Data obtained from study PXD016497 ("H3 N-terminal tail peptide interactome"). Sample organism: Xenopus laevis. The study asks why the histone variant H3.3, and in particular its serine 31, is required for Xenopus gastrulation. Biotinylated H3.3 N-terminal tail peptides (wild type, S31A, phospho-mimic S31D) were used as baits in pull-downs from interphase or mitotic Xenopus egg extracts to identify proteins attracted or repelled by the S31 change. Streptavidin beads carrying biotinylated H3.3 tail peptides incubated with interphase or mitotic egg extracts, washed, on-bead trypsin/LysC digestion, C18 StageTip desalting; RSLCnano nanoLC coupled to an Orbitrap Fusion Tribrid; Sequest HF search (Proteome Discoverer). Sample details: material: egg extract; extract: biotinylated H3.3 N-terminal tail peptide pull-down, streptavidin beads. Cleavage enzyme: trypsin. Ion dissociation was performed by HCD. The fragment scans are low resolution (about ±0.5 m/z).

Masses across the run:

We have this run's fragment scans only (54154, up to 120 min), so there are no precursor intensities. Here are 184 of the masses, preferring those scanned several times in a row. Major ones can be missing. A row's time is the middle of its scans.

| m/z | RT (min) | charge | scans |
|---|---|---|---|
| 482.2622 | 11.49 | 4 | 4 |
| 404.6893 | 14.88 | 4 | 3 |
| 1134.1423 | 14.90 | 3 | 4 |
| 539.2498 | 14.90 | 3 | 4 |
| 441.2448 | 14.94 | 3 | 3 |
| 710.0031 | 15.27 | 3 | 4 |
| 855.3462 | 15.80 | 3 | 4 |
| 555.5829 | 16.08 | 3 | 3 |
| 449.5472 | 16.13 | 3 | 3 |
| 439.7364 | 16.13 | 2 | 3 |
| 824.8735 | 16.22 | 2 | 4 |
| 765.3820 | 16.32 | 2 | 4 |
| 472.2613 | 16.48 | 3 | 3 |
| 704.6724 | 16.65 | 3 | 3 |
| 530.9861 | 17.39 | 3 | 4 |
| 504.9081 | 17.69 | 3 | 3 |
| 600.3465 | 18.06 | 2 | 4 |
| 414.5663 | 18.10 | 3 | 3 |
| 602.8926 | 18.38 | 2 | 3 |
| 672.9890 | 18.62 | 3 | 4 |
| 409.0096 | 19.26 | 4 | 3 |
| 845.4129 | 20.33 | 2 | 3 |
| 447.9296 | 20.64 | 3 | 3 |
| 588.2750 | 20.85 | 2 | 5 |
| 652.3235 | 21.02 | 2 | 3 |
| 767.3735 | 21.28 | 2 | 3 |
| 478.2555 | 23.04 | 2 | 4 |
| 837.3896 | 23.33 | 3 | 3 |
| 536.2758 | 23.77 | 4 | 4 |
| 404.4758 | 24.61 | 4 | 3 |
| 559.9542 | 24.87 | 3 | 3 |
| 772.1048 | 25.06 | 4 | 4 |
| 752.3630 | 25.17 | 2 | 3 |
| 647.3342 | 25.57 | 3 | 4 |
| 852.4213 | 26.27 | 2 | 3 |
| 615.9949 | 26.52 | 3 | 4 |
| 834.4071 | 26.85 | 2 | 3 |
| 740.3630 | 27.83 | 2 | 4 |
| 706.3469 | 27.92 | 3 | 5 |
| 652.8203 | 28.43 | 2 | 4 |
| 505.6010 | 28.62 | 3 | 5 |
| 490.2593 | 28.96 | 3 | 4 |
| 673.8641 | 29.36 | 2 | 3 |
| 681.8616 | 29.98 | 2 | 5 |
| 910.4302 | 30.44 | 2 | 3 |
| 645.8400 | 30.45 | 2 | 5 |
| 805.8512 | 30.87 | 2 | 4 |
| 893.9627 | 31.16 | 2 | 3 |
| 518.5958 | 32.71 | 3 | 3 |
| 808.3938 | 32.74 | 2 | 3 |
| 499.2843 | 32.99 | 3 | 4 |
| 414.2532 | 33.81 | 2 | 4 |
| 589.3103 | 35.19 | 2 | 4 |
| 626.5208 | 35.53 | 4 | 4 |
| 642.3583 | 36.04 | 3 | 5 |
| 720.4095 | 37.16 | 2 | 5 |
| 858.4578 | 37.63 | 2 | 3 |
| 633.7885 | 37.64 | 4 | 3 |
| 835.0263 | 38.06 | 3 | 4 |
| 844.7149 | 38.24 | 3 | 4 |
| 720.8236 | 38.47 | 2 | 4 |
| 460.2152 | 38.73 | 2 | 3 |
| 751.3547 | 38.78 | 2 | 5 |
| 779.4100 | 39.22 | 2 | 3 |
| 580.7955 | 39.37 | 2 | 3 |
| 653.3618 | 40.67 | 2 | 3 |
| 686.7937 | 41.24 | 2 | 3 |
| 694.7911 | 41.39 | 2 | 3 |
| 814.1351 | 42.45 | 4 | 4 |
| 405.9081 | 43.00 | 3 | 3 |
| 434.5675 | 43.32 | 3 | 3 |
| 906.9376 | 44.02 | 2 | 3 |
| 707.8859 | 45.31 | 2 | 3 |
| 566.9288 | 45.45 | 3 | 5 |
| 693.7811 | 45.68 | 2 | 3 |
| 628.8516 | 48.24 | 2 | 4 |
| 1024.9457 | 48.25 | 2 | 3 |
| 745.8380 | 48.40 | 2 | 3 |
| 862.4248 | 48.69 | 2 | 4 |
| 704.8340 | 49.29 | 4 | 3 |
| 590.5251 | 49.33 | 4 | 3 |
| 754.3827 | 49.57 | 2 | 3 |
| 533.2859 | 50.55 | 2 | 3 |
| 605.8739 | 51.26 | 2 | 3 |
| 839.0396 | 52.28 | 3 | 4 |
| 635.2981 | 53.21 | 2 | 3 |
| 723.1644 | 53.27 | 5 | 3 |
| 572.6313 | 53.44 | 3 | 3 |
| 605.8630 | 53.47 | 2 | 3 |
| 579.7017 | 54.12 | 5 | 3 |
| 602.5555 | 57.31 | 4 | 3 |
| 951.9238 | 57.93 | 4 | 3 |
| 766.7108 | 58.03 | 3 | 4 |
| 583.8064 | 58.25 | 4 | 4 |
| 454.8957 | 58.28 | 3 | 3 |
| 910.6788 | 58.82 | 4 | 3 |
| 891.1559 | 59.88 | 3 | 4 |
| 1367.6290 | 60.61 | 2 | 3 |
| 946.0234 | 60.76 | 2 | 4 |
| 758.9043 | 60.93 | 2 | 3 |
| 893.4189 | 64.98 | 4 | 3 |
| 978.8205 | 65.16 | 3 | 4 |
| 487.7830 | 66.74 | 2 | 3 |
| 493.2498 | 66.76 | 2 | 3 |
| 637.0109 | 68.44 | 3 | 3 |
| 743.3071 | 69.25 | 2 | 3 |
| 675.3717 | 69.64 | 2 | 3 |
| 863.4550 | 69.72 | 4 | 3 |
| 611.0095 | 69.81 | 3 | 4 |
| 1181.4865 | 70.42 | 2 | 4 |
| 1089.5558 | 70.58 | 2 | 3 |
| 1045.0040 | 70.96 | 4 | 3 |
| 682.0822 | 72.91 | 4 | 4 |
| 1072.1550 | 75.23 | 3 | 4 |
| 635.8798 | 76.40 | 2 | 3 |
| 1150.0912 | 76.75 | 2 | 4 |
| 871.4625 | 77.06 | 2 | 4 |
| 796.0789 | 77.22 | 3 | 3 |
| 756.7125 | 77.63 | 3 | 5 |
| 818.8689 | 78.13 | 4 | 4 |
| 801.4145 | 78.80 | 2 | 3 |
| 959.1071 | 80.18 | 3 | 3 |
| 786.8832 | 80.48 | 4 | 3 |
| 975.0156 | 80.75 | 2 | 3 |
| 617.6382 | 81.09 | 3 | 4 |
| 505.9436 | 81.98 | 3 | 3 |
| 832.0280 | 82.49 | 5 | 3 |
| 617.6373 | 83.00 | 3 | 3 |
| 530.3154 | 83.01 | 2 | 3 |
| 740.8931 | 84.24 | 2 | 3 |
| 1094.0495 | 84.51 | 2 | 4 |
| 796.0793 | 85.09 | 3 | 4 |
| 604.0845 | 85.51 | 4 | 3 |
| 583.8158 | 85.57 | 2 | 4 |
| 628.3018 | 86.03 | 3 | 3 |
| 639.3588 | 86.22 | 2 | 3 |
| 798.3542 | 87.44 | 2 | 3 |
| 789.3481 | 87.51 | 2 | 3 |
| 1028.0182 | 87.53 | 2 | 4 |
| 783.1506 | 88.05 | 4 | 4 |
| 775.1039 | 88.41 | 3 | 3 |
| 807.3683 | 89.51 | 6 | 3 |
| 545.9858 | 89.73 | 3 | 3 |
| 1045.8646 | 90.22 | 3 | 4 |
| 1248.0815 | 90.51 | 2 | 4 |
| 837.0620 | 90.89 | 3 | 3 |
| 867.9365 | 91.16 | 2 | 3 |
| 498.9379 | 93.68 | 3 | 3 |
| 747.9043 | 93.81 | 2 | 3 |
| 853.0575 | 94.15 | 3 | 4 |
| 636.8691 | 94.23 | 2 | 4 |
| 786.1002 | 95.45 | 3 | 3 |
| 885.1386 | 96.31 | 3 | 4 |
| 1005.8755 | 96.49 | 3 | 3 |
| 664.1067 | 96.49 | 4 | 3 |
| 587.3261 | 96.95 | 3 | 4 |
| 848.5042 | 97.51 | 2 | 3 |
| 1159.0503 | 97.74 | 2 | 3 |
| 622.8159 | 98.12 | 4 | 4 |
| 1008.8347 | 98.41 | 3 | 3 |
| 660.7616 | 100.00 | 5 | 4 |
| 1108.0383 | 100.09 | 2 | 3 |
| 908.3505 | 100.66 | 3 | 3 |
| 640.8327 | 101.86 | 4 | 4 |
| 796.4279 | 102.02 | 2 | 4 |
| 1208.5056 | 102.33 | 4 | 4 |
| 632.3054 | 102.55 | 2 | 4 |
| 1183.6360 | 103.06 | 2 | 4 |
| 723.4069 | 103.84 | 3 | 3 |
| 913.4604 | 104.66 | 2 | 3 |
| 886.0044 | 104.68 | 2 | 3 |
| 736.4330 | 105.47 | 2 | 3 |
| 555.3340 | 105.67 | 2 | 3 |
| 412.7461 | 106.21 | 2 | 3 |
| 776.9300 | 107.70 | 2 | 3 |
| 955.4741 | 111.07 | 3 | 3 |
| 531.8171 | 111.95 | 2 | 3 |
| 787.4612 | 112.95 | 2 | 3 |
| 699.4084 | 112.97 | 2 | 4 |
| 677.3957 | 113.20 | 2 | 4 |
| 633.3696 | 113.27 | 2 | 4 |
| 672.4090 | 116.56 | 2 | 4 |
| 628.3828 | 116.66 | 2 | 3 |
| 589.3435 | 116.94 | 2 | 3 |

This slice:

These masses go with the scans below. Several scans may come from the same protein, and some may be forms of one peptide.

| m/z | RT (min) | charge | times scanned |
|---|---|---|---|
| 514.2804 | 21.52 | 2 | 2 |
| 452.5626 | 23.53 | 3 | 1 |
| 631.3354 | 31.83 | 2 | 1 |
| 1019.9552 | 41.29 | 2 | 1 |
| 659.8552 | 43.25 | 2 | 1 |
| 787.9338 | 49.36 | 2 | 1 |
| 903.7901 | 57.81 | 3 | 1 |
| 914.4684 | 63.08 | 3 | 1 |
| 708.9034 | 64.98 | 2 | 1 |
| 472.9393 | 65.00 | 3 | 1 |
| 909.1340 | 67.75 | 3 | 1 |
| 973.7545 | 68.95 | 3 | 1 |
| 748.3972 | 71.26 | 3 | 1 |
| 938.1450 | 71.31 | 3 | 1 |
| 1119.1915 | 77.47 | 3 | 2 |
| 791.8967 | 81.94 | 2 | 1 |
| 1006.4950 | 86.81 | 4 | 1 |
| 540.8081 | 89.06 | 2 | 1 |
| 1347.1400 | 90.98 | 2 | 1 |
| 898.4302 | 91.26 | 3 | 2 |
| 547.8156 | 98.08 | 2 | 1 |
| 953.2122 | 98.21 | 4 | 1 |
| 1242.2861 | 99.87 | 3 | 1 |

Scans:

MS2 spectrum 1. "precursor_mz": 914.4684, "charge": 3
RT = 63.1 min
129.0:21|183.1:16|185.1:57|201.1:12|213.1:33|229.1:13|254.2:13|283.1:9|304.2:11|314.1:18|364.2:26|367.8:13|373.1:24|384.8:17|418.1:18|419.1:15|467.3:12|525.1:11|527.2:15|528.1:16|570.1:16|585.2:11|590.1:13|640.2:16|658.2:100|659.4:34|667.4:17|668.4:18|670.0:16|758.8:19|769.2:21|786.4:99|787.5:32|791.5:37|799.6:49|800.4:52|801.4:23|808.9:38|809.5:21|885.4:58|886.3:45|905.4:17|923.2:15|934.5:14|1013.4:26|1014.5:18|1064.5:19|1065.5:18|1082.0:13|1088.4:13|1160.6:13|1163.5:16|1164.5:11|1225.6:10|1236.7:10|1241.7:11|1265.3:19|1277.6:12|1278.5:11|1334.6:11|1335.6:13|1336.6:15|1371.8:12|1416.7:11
Peptide: VITSDDIKESPSVEDLQVQPSTPTR (90%)
Fragment assignments:
373.1 → y3 +PTR
658.2 → y6 +PST
786.4 → y7 +Q
885.4 → y8 +V
1013.4 → y9 +Q
1241.7 → y11 +DL
1265.3 → y23 2+
213.1 → b2 +VI
314.1 → b3 +T
1088.4 → b10
1371.8 → b13 +PSV
808.9 → b15 2+ +ED
799.6 → b15-H2O 2+
1082.0 → b20-H2O 2+
185.1 → a2
659.4 → y6 iso1
787.5 → y7 iso1
1014.5 → y9 iso1

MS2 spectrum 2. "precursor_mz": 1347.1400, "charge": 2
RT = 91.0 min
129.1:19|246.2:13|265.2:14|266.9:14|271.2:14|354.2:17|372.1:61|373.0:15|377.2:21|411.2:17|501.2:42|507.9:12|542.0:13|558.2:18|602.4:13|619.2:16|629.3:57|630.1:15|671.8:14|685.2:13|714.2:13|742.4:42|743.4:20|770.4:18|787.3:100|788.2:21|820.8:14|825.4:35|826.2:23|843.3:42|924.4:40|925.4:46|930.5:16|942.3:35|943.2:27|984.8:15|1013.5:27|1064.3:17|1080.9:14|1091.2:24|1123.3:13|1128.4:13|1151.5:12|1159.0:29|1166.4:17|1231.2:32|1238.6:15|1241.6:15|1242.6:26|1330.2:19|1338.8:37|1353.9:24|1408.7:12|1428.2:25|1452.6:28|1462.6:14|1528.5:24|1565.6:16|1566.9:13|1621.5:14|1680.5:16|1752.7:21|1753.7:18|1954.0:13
Peptide: AYHEQLTVADITNACFEPANQMVK (99%)
Fragment assignments:
246.2 → y2 +VK
377.2 → y3 +M
619.2 → y5 +NQ
787.3 → y7 +PA
1166.4 → y10 +CFE
1452.6 → y13 +TNA
1565.6 → y14 +I
1680.5 → y15 +D
372.1 → b3 +AYH
501.2 → b4 +E
629.3 → b5 +Q
742.4 → b6 +L
843.3 → b7 +T
942.3 → b8 +V
1013.5 → b9 +A
1128.4 → b10 +D
1241.6 → b11 +I
671.8 → b12 2+ +T
1159.0 → b21 2+
129.1 → y1-H2O
602.4 → y5-NH3
770.4 → y7-NH3
354.2 → b3-H2O
825.4 → b7-H2O
924.4 → b8-H2O
925.4 → b8-NH3
714.2 → a6
373.0 → b3 iso1
630.1 → b5 iso1
743.4 → b6 iso1
788.2 → y7 iso1

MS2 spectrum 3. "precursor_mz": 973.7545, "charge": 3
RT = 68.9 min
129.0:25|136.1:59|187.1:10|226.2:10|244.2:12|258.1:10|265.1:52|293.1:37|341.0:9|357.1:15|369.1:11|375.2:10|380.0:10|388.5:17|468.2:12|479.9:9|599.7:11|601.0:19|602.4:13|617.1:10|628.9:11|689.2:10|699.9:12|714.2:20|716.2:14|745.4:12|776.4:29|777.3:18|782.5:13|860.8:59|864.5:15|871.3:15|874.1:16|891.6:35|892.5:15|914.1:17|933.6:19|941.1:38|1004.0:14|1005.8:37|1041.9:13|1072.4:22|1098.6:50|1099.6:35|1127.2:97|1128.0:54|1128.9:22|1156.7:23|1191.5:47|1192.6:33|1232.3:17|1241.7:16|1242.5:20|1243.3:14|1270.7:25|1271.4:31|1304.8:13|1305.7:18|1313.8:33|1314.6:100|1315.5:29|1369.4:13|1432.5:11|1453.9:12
Peptide: YESGTEGGEEVSMGGVEWSGDGSGMLRR (90%)
Fragment assignments:
776.4 → y7
782.5 → y15 2+
941.1 → y18 2+ +VSM
1098.6 → y21 2+ +GEE
1127.2 → y22 2+ +G
1191.5 → y23 2+ +E
1242.5 → y24 2+ +T
1270.7 → y25 2+ +G
1313.8 → y26 2+ +S
293.1 → b2 +YE
380.0 → b3 +S
1072.4 → b21 2+
265.1 → a2
891.6 → y8 or y17 2+
1005.8 → y19 2+ or b20-H2O 2+
136.1 → imm Y
777.3 → y7 iso1

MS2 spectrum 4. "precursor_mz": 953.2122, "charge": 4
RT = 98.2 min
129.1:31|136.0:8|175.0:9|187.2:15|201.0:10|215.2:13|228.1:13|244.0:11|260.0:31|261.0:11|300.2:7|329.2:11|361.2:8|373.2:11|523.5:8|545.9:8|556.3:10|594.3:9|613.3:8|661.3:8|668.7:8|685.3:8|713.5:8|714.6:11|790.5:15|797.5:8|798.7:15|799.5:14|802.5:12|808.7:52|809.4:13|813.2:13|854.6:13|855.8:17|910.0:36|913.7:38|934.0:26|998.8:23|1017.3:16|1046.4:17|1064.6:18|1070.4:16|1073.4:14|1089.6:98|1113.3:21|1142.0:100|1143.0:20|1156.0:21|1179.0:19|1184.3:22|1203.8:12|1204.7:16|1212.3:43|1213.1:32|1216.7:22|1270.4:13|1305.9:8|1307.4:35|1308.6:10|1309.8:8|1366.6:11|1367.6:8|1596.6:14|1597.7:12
Peptide: VQTPDMTTQEAANPPDTAMTLPSDSVINAHAIMTLK (90%)
Fragment assignments:
260.0 → y2 +LK
361.2 → y3 +T
556.3 → y10 2+
1596.6 → y15
1212.3 → y23 2+
808.7 → y23 3+
228.1 → b2 +VQ
329.2 → b3 +T
1156.0 → b22 2+
129.1 → y1-H2O
523.5 → b5-H2O
1113.3 → b10-H2O
998.8 → y9 or y19-NH3 2+
1597.7 → y15 iso1

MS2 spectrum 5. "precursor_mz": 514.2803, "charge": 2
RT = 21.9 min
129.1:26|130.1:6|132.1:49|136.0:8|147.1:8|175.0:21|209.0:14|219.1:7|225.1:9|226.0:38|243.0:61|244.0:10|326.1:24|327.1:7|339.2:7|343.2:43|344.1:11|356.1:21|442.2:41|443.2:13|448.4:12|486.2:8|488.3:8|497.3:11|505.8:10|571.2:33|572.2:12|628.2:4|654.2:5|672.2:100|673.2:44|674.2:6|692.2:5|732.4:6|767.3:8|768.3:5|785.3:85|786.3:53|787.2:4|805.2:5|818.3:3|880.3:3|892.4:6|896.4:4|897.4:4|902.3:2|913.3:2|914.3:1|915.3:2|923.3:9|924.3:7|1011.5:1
Peptide: NQLTEVPAR (99%)
Fragment assignments:
175.0 → y1 +R
343.2 → y3 +PA
442.2 → y4 +V
571.2 → y5 +E
672.2 → y6 +T
785.3 → y7 +L
913.3 → y8 +Q
243.0 → b2 +NQ
356.1 → b3 +L
326.1 → y3-NH3
654.2 → y6-H2O
767.3 → y7-H2O
896.4 → y8-NH3
448.4 → y8-H2O 2+
225.1 → b2-H2O
226.0 → b2-NH3
339.2 → b3-NH3
443.2 → y4 iso1
572.2 → y5 iso1
673.2 → y6 iso1
786.3 → y7 iso1
914.3 → y8 iso1

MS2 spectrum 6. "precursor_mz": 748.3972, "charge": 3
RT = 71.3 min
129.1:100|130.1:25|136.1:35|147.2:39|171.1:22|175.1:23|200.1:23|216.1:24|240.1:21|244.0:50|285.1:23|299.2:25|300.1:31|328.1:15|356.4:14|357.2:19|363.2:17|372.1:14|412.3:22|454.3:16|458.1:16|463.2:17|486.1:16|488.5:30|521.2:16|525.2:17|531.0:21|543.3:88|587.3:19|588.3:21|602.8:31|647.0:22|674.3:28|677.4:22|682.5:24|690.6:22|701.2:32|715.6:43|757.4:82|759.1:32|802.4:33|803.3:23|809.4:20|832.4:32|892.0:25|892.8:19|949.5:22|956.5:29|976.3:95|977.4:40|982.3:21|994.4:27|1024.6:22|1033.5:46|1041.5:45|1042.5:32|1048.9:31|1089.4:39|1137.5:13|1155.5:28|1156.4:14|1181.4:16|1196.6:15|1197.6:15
Peptide: SSKPADSSTDIIGNITLPTTPK (90%)
Fragment assignments:
147.2 → y1 +K
244.0 → y2 +P
543.3 → y5 +PTT
757.4 → y7 +TL
1041.5 → y10 +GNI
521.2 → y10 2+
690.6 → y20 3+
175.1 → b2 +SS
976.3 → b10
488.5 → b10 2+
1089.4 → b11 +I
1048.9 → b21 2+
129.1 → y1-H2O
1137.5 → y11-NH3
285.1 → b3-H2O
977.4 → b10 iso1
1042.5 → y10 iso1

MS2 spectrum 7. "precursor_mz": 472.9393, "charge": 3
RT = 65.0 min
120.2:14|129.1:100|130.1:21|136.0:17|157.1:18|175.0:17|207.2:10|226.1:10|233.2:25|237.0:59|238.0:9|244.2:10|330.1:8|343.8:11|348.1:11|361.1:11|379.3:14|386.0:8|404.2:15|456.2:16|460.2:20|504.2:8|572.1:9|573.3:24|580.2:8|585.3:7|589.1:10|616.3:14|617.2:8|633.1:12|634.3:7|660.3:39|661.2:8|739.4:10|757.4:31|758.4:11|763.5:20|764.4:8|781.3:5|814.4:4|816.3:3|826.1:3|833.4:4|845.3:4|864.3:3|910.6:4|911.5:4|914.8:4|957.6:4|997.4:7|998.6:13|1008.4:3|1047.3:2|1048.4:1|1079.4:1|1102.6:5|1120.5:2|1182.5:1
Peptide: AKPYSLPSLVWR (99%)
Fragment assignments:
175.0 → y1 +R
361.1 → y2 +W
573.3 → y4 +LV
1120.5 → y9
157.1 → y1-H2O
1102.6 → y9-H2O
379.3 → y6 2+ or b7 2+
460.2 → y3 or b4
660.3 → y5 or b6
739.4 → b7-H2O or y6-H2O
757.4 → y6 or b7
136.0 → imm Y

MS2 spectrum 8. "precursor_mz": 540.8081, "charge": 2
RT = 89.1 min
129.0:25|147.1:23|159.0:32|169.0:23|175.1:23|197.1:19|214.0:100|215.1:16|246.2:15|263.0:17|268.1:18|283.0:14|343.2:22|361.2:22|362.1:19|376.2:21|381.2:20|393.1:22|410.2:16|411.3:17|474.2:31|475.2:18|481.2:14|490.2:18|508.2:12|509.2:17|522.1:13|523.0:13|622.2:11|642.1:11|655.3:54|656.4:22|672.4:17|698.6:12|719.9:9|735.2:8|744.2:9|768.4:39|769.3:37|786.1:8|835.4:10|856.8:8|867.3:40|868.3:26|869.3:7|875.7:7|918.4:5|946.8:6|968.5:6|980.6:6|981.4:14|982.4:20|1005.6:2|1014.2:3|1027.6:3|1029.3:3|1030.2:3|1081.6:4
Peptide: VNVLFDFVK (99%)
Fragment assignments:
147.1 → y1 +K
246.2 → y2 +V
393.1 → y3 +F
508.2 → y4 +D
655.3 → y5 +F
768.4 → y6 +L
867.3 → y7 +V
981.4 → y8 +N
214.0 → b2 +VN
835.4 → b7
129.0 → y1-H2O
490.2 → y4-H2O
197.1 → b2-NH3
656.4 → y5 iso1
868.3 → y7 iso1

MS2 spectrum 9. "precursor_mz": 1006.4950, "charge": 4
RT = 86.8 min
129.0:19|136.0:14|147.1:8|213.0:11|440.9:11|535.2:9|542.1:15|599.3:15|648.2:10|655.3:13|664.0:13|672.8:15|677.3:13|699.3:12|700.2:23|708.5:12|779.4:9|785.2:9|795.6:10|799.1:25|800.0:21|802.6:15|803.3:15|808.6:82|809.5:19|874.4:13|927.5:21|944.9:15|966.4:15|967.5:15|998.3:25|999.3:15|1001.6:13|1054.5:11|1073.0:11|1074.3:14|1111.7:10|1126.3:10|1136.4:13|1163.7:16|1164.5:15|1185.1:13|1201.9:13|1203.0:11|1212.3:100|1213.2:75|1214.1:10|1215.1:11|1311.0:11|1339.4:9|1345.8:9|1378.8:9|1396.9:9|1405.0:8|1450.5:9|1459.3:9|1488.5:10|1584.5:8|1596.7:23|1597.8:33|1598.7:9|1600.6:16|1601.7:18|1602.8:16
Relative to scan 4, this peptide measures about 213.13 Da heavier. The peaks in common include that scan's y15, y23 2+ and y23 3+. Shifted by that mass: scan 4's b3 to 542.1 (b5 here).
Peptide: GRVQTPDMTTQEAANPPDTAMTLPSDSVINAHAIMTLK (90%)
Fragment assignments:
147.1 → y1 +K
1111.7 → y10
1596.7 → y15
799.1 → y15 2+
1163.7 → y22 2+
1212.3 → y23 2+ +P
808.6 → y23 3+
1405.0 → y27 2+
542.1 → b5
672.8 → b12 2+
708.5 → b13 2+ +A
1600.6 → b15 +AN
129.0 → y1-H2O
1601.7 → b15 iso1

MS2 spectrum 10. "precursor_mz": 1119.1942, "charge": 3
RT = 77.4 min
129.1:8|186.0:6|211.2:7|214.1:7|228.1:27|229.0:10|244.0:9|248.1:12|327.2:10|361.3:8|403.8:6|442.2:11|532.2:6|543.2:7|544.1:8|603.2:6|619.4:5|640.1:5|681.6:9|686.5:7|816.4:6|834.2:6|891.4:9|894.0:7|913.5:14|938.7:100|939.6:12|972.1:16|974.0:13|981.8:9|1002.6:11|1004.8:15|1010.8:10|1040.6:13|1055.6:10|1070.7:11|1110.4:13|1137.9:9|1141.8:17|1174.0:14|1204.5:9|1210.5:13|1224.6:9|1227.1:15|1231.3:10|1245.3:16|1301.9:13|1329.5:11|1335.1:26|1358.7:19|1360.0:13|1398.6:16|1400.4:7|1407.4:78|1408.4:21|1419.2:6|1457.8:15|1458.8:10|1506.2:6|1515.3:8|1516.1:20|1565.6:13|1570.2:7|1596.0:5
Peptide: INVDTPPEAHQNVDFGGSDRWWEQTDLTK (99%)
Fragment assignments:
248.1 → y2 +TK
361.3 → y3 +L
834.2 → y7
913.5 → y15 2+
1141.8 → y19 2+
1210.5 → y20 2+ +H
1358.7 → y23 2+ +PEA
1407.4 → y24 2+ +P
938.7 → y24 3+
1457.8 → y25 2+ +T
1515.3 → y26 2+ +D
1010.8 → y26 3+
228.1 → b2 +IN
327.2 → b3 +V
442.2 → b4 +D
543.2 → b5 +T
640.1 → b6 +P
1070.7 → b28 3+
129.1 → y1-H2O
816.4 → y7-H2O
1002.6 → y8-H2O
1506.2 → y26-H2O 2+
211.2 → b2-NH3

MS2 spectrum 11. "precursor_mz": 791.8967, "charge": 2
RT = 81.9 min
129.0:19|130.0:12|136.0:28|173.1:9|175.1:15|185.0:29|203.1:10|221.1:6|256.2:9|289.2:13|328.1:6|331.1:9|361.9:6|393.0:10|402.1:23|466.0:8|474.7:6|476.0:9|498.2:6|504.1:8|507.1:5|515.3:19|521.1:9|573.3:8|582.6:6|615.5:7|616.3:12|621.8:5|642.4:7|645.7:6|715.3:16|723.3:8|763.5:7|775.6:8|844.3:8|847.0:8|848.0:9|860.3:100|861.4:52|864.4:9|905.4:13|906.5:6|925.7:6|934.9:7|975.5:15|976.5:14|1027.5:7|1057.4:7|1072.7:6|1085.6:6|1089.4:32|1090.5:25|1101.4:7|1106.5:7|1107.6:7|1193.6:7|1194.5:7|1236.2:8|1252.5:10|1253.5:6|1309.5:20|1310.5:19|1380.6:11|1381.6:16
Peptide: TTAGYNDPFTLLNR (99%)
Fragment assignments:
289.2 → y2 +NR
402.1 → y3 +L
515.3 → y4 +L
616.3 → y5 +T
763.5 → y6 +F
860.3 → y7 +P
975.5 → y8 +D
1089.4 → y9 +N
1252.5 → y10 +Y
1309.5 → y11 +G
1380.6 → y12 +A
203.1 → b2 +TT
331.1 → b4 +AG
723.3 → b7 +YND
498.2 → y4-NH3
185.0 → b2-H2O
256.2 → b3-H2O
476.0 → b5-H2O
175.1 → y1 or a2
136.0 → imm Y
861.4 → y7 iso1
1090.5 → y9 iso1
1253.5 → y10 iso1
1310.5 → y11 iso1

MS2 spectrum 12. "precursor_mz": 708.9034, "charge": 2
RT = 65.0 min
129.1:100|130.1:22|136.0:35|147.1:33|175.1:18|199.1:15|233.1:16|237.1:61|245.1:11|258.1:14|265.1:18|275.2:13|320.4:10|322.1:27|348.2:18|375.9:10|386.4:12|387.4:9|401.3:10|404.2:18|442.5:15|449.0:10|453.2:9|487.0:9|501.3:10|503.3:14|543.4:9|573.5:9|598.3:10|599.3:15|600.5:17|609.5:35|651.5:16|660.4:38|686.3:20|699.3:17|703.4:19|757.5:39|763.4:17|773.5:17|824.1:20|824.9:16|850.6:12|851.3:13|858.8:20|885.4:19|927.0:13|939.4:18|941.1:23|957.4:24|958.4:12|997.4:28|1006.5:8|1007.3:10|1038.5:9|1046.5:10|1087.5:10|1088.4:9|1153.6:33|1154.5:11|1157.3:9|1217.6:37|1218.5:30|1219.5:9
Peptide: AKPYSLPSLVWR (98%)
Fragment assignments:
175.1 → y1 +R
573.5 → y4 +LVW
757.5 → y6 +PS
1217.6 → y10
609.5 → y10 2+
660.4 → y5 or b6
957.4 → y8 or b9
136.0 → imm Y
1218.5 → y10 iso1

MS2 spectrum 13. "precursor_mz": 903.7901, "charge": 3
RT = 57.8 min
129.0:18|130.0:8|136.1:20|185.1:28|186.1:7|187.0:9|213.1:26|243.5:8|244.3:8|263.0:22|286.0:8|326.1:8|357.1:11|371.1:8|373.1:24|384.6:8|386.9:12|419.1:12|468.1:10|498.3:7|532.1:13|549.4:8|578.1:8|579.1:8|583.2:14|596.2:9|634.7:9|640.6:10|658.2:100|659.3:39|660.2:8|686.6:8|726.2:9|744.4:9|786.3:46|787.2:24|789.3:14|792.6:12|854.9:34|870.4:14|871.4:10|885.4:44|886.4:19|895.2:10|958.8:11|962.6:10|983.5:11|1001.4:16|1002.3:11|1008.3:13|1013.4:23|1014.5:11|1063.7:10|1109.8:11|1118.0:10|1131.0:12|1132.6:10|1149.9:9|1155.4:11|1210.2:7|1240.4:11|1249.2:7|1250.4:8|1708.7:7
Peptide: VITSDDLKEPPSGEDLQVQPSTPTR (90%)
Fragment assignments:
373.1 → y3 +PTR
187.0 → y3 2+
658.2 → y6 +PST
786.3 → y7 +Q
885.4 → y8 +V
1013.4 → y9 +Q
1708.7 → y16
854.9 → y16 2+
1155.4 → y21 2+
1249.2 → y23 2+ +TS
213.1 → b2 +VI
744.4 → b7
1001.4 → b9 +KE
792.6 → b15 2+
962.6 → b18 2+ +LQV
185.1 → a2
286.0 → a3
983.5 → y18 2+ or b9-H2O
659.3 → y6 iso1
787.2 → y7 iso1
886.4 → y8 iso1
1002.3 → b9 iso1
1014.5 → y9 iso1

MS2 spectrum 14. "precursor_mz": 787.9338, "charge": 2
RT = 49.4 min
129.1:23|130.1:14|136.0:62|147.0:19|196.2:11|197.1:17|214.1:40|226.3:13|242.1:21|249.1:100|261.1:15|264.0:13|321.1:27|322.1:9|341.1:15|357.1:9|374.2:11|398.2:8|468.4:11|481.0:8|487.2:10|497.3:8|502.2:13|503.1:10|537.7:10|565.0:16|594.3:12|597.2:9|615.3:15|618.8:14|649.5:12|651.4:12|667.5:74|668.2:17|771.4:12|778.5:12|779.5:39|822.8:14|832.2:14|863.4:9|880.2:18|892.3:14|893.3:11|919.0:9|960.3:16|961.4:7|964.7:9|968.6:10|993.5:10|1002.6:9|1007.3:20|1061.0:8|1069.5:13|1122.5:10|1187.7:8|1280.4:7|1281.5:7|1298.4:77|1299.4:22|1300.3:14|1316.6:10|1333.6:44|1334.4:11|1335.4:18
Peptide: QLPNELQHLQNLK (98%)
Fragment assignments:
147.0 → y1 +K
374.2 → y3 +NL
502.2 → y4 +Q
615.3 → y5 +L
993.5 → y8 +LQH
497.3 → y8 2+
1122.5 → y9 +E
618.8 → y10 2+ +N
1333.6 → y11 +P
667.5 → y11 2+
960.3 → b8
357.1 → y3-NH3
321.1 → b3-H2O
1298.4 → b11-NH3
214.1 → a2
242.1 → b2 or y2-H2O
961.4 → b8 iso1
1299.4 → b11-NH3 iso1
1334.4 → y11 iso1

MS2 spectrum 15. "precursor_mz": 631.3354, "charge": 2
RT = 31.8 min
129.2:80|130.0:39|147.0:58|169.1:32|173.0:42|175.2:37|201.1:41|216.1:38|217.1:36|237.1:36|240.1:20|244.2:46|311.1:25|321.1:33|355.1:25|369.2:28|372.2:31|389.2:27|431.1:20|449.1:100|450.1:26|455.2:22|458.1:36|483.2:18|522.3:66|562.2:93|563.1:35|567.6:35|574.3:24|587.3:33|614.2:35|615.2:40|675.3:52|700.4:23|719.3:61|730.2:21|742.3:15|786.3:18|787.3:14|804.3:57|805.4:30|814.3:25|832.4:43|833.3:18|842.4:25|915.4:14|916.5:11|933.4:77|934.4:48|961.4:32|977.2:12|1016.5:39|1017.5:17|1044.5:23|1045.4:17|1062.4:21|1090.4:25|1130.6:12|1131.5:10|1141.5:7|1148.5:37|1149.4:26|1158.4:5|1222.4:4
Peptide: LSQEEIISNTK (99%)
Fragment assignments:
147.0 → y1 +K
449.1 → y4 +SNT
562.2 → y5 +I
675.3 → y6 +I
804.3 → y7 +E
933.4 → y8 +E
1148.5 → y10 +SQ
201.1 → b2 +LS
458.1 → b4 +QE
431.1 → y4-H2O
786.3 → y7-H2O
915.4 → y8-H2O
1044.5 → y9-NH3
311.1 → b3-H2O
173.0 → a2
450.1 → y4 iso1
563.1 → y5 iso1
805.4 → y7 iso1
934.4 → y8 iso1
1045.4 → y9-NH3 iso1
1149.4 → y10 iso1

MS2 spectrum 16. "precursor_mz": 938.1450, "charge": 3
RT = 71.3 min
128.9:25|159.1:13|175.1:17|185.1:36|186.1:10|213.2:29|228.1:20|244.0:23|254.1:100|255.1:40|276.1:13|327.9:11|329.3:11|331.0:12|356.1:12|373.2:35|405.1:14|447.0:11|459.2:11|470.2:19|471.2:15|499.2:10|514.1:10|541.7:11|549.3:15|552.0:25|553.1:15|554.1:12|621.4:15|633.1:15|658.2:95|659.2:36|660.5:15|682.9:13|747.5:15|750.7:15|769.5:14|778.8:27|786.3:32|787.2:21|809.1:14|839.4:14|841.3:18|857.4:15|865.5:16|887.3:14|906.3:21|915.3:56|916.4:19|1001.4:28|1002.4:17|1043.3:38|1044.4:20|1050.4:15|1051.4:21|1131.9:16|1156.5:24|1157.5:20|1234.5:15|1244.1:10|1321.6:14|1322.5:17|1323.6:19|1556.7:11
Peptide: VITSDDIKEPLSEEVLQEQPSTPTR via the M+1 peak (80%); alternatively VITSDDIKEPLSEEVLQ(+0.98)EQPSTPTR (5%)
Fragment assignments for the leading candidate:
175.1 → y1 +R
276.1 → y2 +T
373.2 → y3 +P
658.2 → y6 +PST
786.3 → y7 +Q
915.3 → y8 +E
1043.3 → y9 +Q
1156.5 → y10 +L
857.4 → y15 2+
906.3 → y16 2+ +P
1001.4 → b9
1556.7 → b14
778.8 → b14 2+
356.1 → y3-NH3
185.1 → a2
659.2 → y6 iso1
787.2 → y7 iso1
916.4 → y8 iso1
1002.4 → b9 iso1
1044.4 → y9 iso1
1157.5 → y10 iso1

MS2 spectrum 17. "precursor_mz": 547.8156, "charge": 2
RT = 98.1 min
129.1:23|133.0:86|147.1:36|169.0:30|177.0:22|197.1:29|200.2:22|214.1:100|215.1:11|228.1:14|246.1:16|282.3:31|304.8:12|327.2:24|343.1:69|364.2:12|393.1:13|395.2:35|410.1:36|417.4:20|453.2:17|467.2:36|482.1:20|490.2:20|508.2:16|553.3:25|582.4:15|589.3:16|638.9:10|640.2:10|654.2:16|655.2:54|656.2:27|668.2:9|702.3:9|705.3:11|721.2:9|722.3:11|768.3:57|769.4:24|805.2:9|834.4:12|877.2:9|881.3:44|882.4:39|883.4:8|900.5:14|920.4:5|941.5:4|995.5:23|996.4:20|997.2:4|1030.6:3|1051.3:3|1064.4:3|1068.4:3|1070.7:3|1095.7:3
Peptide: VNLLFDFVK (99%)
Fragment assignments:
147.1 → y1 +K
246.1 → y2 +V
393.1 → y3 +F
508.2 → y4 +D
655.2 → y5 +F
768.3 → y6 +L
881.3 → y7 +L
995.5 → y8 +N
214.1 → b2 +VN
327.2 → b3 +L
702.3 → b6 +LFD
129.1 → y1-H2O
228.1 → y2-H2O
490.2 → y4-H2O
197.1 → b2-NH3
920.4 → a8
656.2 → y5 iso1
769.4 → y6 iso1

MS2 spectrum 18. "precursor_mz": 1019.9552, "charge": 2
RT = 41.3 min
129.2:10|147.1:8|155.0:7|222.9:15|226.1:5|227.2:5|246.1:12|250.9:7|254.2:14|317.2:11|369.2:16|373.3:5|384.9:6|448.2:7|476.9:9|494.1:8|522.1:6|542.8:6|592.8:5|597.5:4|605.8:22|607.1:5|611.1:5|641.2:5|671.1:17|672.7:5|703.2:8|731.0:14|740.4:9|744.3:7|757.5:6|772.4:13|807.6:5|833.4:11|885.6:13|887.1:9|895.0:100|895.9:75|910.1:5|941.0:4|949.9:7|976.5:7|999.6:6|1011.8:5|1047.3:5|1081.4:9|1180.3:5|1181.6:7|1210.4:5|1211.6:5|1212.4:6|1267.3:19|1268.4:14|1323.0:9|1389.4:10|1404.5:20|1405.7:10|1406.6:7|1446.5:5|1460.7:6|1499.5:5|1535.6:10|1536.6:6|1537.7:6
Peptide: SYPGVMHSTNQEEMMAVK (99%)
Fragment assignments:
147.1 → y1 +K
246.1 → y2 +V
317.2 → y3 +A
448.2 → y4 +M
1180.3 → y10
1267.3 → y11 +S
1404.5 → y12 +H
1535.6 → y13 +M
895.0 → y16 2+ +PGV
976.5 → y17 2+ +Y
250.9 → b2 +SY
772.4 → b7
1460.7 → b13
731.0 → b13 2+
129.2 → y1-H2O
222.9 → a2
744.3 → a7
1268.4 → y11 iso1
1536.6 → y13 iso1

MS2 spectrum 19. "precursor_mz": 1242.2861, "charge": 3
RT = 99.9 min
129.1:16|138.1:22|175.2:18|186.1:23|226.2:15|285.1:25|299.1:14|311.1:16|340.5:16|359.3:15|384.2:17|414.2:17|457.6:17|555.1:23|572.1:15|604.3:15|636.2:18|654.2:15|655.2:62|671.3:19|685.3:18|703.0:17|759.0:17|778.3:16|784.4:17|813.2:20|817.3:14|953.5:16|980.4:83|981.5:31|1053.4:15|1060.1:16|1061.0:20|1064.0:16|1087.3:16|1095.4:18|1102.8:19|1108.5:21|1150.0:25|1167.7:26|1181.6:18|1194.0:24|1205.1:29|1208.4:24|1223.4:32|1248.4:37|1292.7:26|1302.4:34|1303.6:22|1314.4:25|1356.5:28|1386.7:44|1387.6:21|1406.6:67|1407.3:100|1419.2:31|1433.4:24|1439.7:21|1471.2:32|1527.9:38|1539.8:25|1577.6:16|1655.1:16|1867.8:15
Peptide: ANVSEAVIEPQLQFQESCEIAETEVPEVPASKPR (90%)
Fragment assignments:
655.2 → y6
980.4 → y9 +PEV
1406.6 → y25 2+
1471.2 → y26 2+ +E
1527.9 → y27 2+ +I
1577.6 → y28 2+ +V
186.1 → b2 +AN
285.1 → b3 +V
572.1 → b6 +SEA
671.3 → b7 +V
784.4 → b8 +I
1108.5 → b20 2+
555.1 → b6-NH3
654.2 → b7-NH3
1314.4 → b24-H2O 2+
1208.4 → b22 2+ or y11
981.5 → y9 iso1

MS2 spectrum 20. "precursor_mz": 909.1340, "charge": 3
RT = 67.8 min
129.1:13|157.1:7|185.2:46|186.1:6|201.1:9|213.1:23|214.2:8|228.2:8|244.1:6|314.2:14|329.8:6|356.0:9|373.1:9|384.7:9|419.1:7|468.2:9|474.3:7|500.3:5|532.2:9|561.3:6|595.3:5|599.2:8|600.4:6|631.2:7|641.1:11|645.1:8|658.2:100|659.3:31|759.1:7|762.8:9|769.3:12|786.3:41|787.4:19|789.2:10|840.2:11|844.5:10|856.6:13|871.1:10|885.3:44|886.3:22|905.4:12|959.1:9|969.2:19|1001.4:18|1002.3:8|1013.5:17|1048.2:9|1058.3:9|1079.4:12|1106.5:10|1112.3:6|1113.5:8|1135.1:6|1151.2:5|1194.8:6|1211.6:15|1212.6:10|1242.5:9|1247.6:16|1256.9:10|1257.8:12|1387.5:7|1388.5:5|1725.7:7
Peptide: VITSDDIKEPLSGEDLQVQPSTPTR (99%)
Fragment assignments:
373.1 → y3 +PTR
474.3 → y4 +T
561.3 → y5 +S
658.2 → y6 +P
329.8 → y6 2+
786.3 → y7 +Q
885.3 → y8 +V
1013.5 → y9 +Q
1048.2 → y19 2+
1256.9 → y23 2+
213.1 → b2 +VI
314.2 → b3 +T
201.1 → b4 2+ +S
631.2 → b6 +DD
1001.4 → b9 +IKE
1211.6 → b11 +PL
157.1 → y1-H2O
356.0 → y3-NH3
769.3 → y7-NH3
185.2 → a2
844.5 → a8
659.3 → y6 iso1
787.4 → y7 iso1
886.3 → y8 iso1
1002.3 → b9 iso1
1212.6 → b11 iso1

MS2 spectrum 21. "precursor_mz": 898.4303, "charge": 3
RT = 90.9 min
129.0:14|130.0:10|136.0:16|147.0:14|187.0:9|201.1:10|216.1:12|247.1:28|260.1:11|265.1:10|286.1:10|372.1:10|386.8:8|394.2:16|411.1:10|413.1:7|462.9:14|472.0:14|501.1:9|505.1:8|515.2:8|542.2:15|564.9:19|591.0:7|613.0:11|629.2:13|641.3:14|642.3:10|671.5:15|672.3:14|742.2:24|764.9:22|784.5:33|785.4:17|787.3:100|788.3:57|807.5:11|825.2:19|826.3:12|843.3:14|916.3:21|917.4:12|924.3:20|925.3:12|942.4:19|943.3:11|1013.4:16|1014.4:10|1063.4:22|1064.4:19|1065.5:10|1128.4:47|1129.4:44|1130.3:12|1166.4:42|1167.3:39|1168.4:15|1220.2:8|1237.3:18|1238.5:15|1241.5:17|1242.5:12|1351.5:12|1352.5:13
The same neutral mass as scan 2, at another charge and at about the same time. The peaks in common include scan 2's b6, b7, b8, b9, b10, b11, y7 and y10.
Peptide: AYHEQLTVADITNACFEPANQMVK (99%)
Fragment assignments:
147.0 → y1 +K
505.1 → y4 +QMV
787.3 → y7 +PAN
394.2 → y7 2+
916.3 → y8 +E
1063.4 → y9 +F
1166.4 → y10 +C
1237.3 → y11 +A
1351.5 → y12 +N
372.1 → b3 +AYH
501.1 → b4 +E
629.2 → b5 +Q
742.2 → b6 +L
843.3 → b7 +T
942.4 → b8 +V
1013.4 → b9 +A
1128.4 → b10 +D
564.9 → b10 2+
1241.5 → b11 +I
129.0 → y1-H2O
413.1 → b7-H2O 2+
924.3 → b8-H2O
136.0 → imm Y
788.3 → y7 iso1
917.4 → y8 iso1
943.3 → b8 iso1
1014.4 → b9 iso1
1167.3 → y10 iso1
1238.5 → y11 iso1
1242.5 → b11 iso1

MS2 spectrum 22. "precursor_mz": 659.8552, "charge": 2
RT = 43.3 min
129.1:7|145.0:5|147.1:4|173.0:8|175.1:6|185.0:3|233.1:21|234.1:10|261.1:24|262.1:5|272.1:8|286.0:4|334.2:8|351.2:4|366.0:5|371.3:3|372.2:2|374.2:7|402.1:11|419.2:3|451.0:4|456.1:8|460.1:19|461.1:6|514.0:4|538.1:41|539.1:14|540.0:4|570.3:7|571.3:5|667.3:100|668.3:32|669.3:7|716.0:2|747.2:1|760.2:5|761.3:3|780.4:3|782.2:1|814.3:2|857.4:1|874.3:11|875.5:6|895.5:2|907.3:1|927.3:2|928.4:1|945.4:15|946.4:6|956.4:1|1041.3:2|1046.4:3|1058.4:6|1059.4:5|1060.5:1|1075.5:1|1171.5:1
Peptide: FLIANATQPESK (99%)
Fragment assignments:
147.1 → y1 +K
234.1 → y2 +S
460.1 → y4 +PE
760.2 → y7 +ATQ
874.3 → y8 +N
945.4 → y9 +A
1058.4 → y10 +I
261.1 → b2 +FL
374.2 → b3 +I
129.1 → y1-H2O
570.3 → y5-H2O
233.1 → a2
461.1 → y4 iso1
875.5 → y8 iso1
946.4 → y9 iso1
1059.4 → y10 iso1

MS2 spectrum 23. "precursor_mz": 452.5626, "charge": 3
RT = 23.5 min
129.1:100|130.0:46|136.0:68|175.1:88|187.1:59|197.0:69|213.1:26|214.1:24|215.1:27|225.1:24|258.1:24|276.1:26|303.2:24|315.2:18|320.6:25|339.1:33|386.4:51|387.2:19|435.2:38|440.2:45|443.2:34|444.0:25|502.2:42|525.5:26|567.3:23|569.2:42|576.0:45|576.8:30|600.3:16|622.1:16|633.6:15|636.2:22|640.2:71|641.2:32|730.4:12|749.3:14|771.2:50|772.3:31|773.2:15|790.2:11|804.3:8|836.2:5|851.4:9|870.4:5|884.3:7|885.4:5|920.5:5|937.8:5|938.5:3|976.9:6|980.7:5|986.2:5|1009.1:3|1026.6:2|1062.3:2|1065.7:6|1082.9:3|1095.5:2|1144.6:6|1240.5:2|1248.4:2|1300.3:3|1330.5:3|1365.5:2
Peptide: QLETLMAEHQR (99%)
Fragment assignments:
175.1 → y1 +R
303.2 → y2 +Q
440.2 → y3 +H
569.2 → y4 +E
640.2 → y5 +A
320.6 → y5 2+
771.2 → y6 +M
386.4 → y6 2+
258.1 → y6 3+
884.3 → y7 +L
443.2 → y7 2+
225.1 → b2-NH3
567.3 → b5-H2O
641.2 → y5 iso1
772.3 → y6 iso1
885.4 → y7 iso1

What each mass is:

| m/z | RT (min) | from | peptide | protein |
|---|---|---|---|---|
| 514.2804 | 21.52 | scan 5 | NQLTEVPAR | lrrc40 |
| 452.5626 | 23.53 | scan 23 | QLETLMAEHQR | pcm1 |
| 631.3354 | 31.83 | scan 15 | LSQEEIISNTK | Kinesin light chain (Q7ZYM0) |
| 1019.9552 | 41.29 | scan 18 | SYPGVMHSTNQEEMMAVK | lypla2.S |
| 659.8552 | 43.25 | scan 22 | FLIANATQPESK | ywhaz |
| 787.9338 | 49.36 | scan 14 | QLPNELQHLQNLK | lrrc40 |
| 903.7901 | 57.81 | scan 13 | VITSDDLKEPPSGEDLQVQPSTPTR | ahctf1 |
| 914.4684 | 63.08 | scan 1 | VITSDDIKESPSVEDLQVQPSTPTR | ahctf1 |
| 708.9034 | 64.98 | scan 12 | AKPYSLPSLVWR | ahctf1 |
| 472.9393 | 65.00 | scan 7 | AKPYSLPSLVWR | ahctf1 |
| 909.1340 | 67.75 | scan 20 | VITSDDIKEPLSGEDLQVQPSTPTR | ahctf1 |
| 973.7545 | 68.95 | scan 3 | YESGTEGGEEVSMGGVEWSGDGSGMLRR | Kinesin light chain (Q7ZYM0) |
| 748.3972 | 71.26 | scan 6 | SSKPADSSTDIIGNITLPTTPK | ahctf1 |
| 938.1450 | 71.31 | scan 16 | VITSDDIKEPLSEEVLQEQPSTPTR via the M+1 peak (modification uncertain) | ahctf1 |
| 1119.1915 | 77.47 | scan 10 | INVDTPPEAHQNVDFGGSDRWWEQTDLTK | lrrc40 |
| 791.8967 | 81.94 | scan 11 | TTAGYNDPFTLLNR | Heme-binding protein 1 (Q3KQ08) |
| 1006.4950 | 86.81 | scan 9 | GRVQTPDMTTQEAANPPDTAMTLPSDSVINAHAIMTLK | lrrc40 |
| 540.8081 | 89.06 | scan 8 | VNVLFDFVK | a variant or close relative of eif5.S |
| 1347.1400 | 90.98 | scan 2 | AYHEQLTVADITNACFEPANQMVK | tuba |
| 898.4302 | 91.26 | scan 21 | AYHEQLTVADITNACFEPANQMVK | tuba |
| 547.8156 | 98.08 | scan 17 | VNLLFDFVK | eif5.S |
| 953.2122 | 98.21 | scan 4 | VQTPDMTTQEAANPPDTAMTLPSDSVINAHAIMTLK | lrrc40 |
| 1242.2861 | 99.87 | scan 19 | ANVSEAVIEPQLQFQESCEIAETEVPEVPASKPR | ahctf1 |

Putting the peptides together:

- Scans 1, 6, 7, 12, 13, 16, 19 and 20: 7 peptides of Protein ELYS (ahctf1, Q5U249). These scans cover residues 1013-1024, 1732-1753, 1826-1850, 1886-1910, 1946-1970, 1976-2000 and 2299-2332 of its 2408 residues.
- Scans 3 and 15: 2 peptides of Kinesin light chain (LOC398473, Q7ZYM0). These scans cover residues 34-44 and 549-576 of its 652 residues.
- Scans 4, 5, 9, 10 and 14: 5 peptides of Leucine-rich repeat-containing protein 40 (lrrc40, Q6GPJ5). These scans cover residues 58-86, 142-154, 368-405 and 438-446 of its 605 residues.
- Scans 8 and 17: 2 peptides of Eukaryotic translation initiation factor 5 (eif5.S, Q8AVM2) or of its close relatives.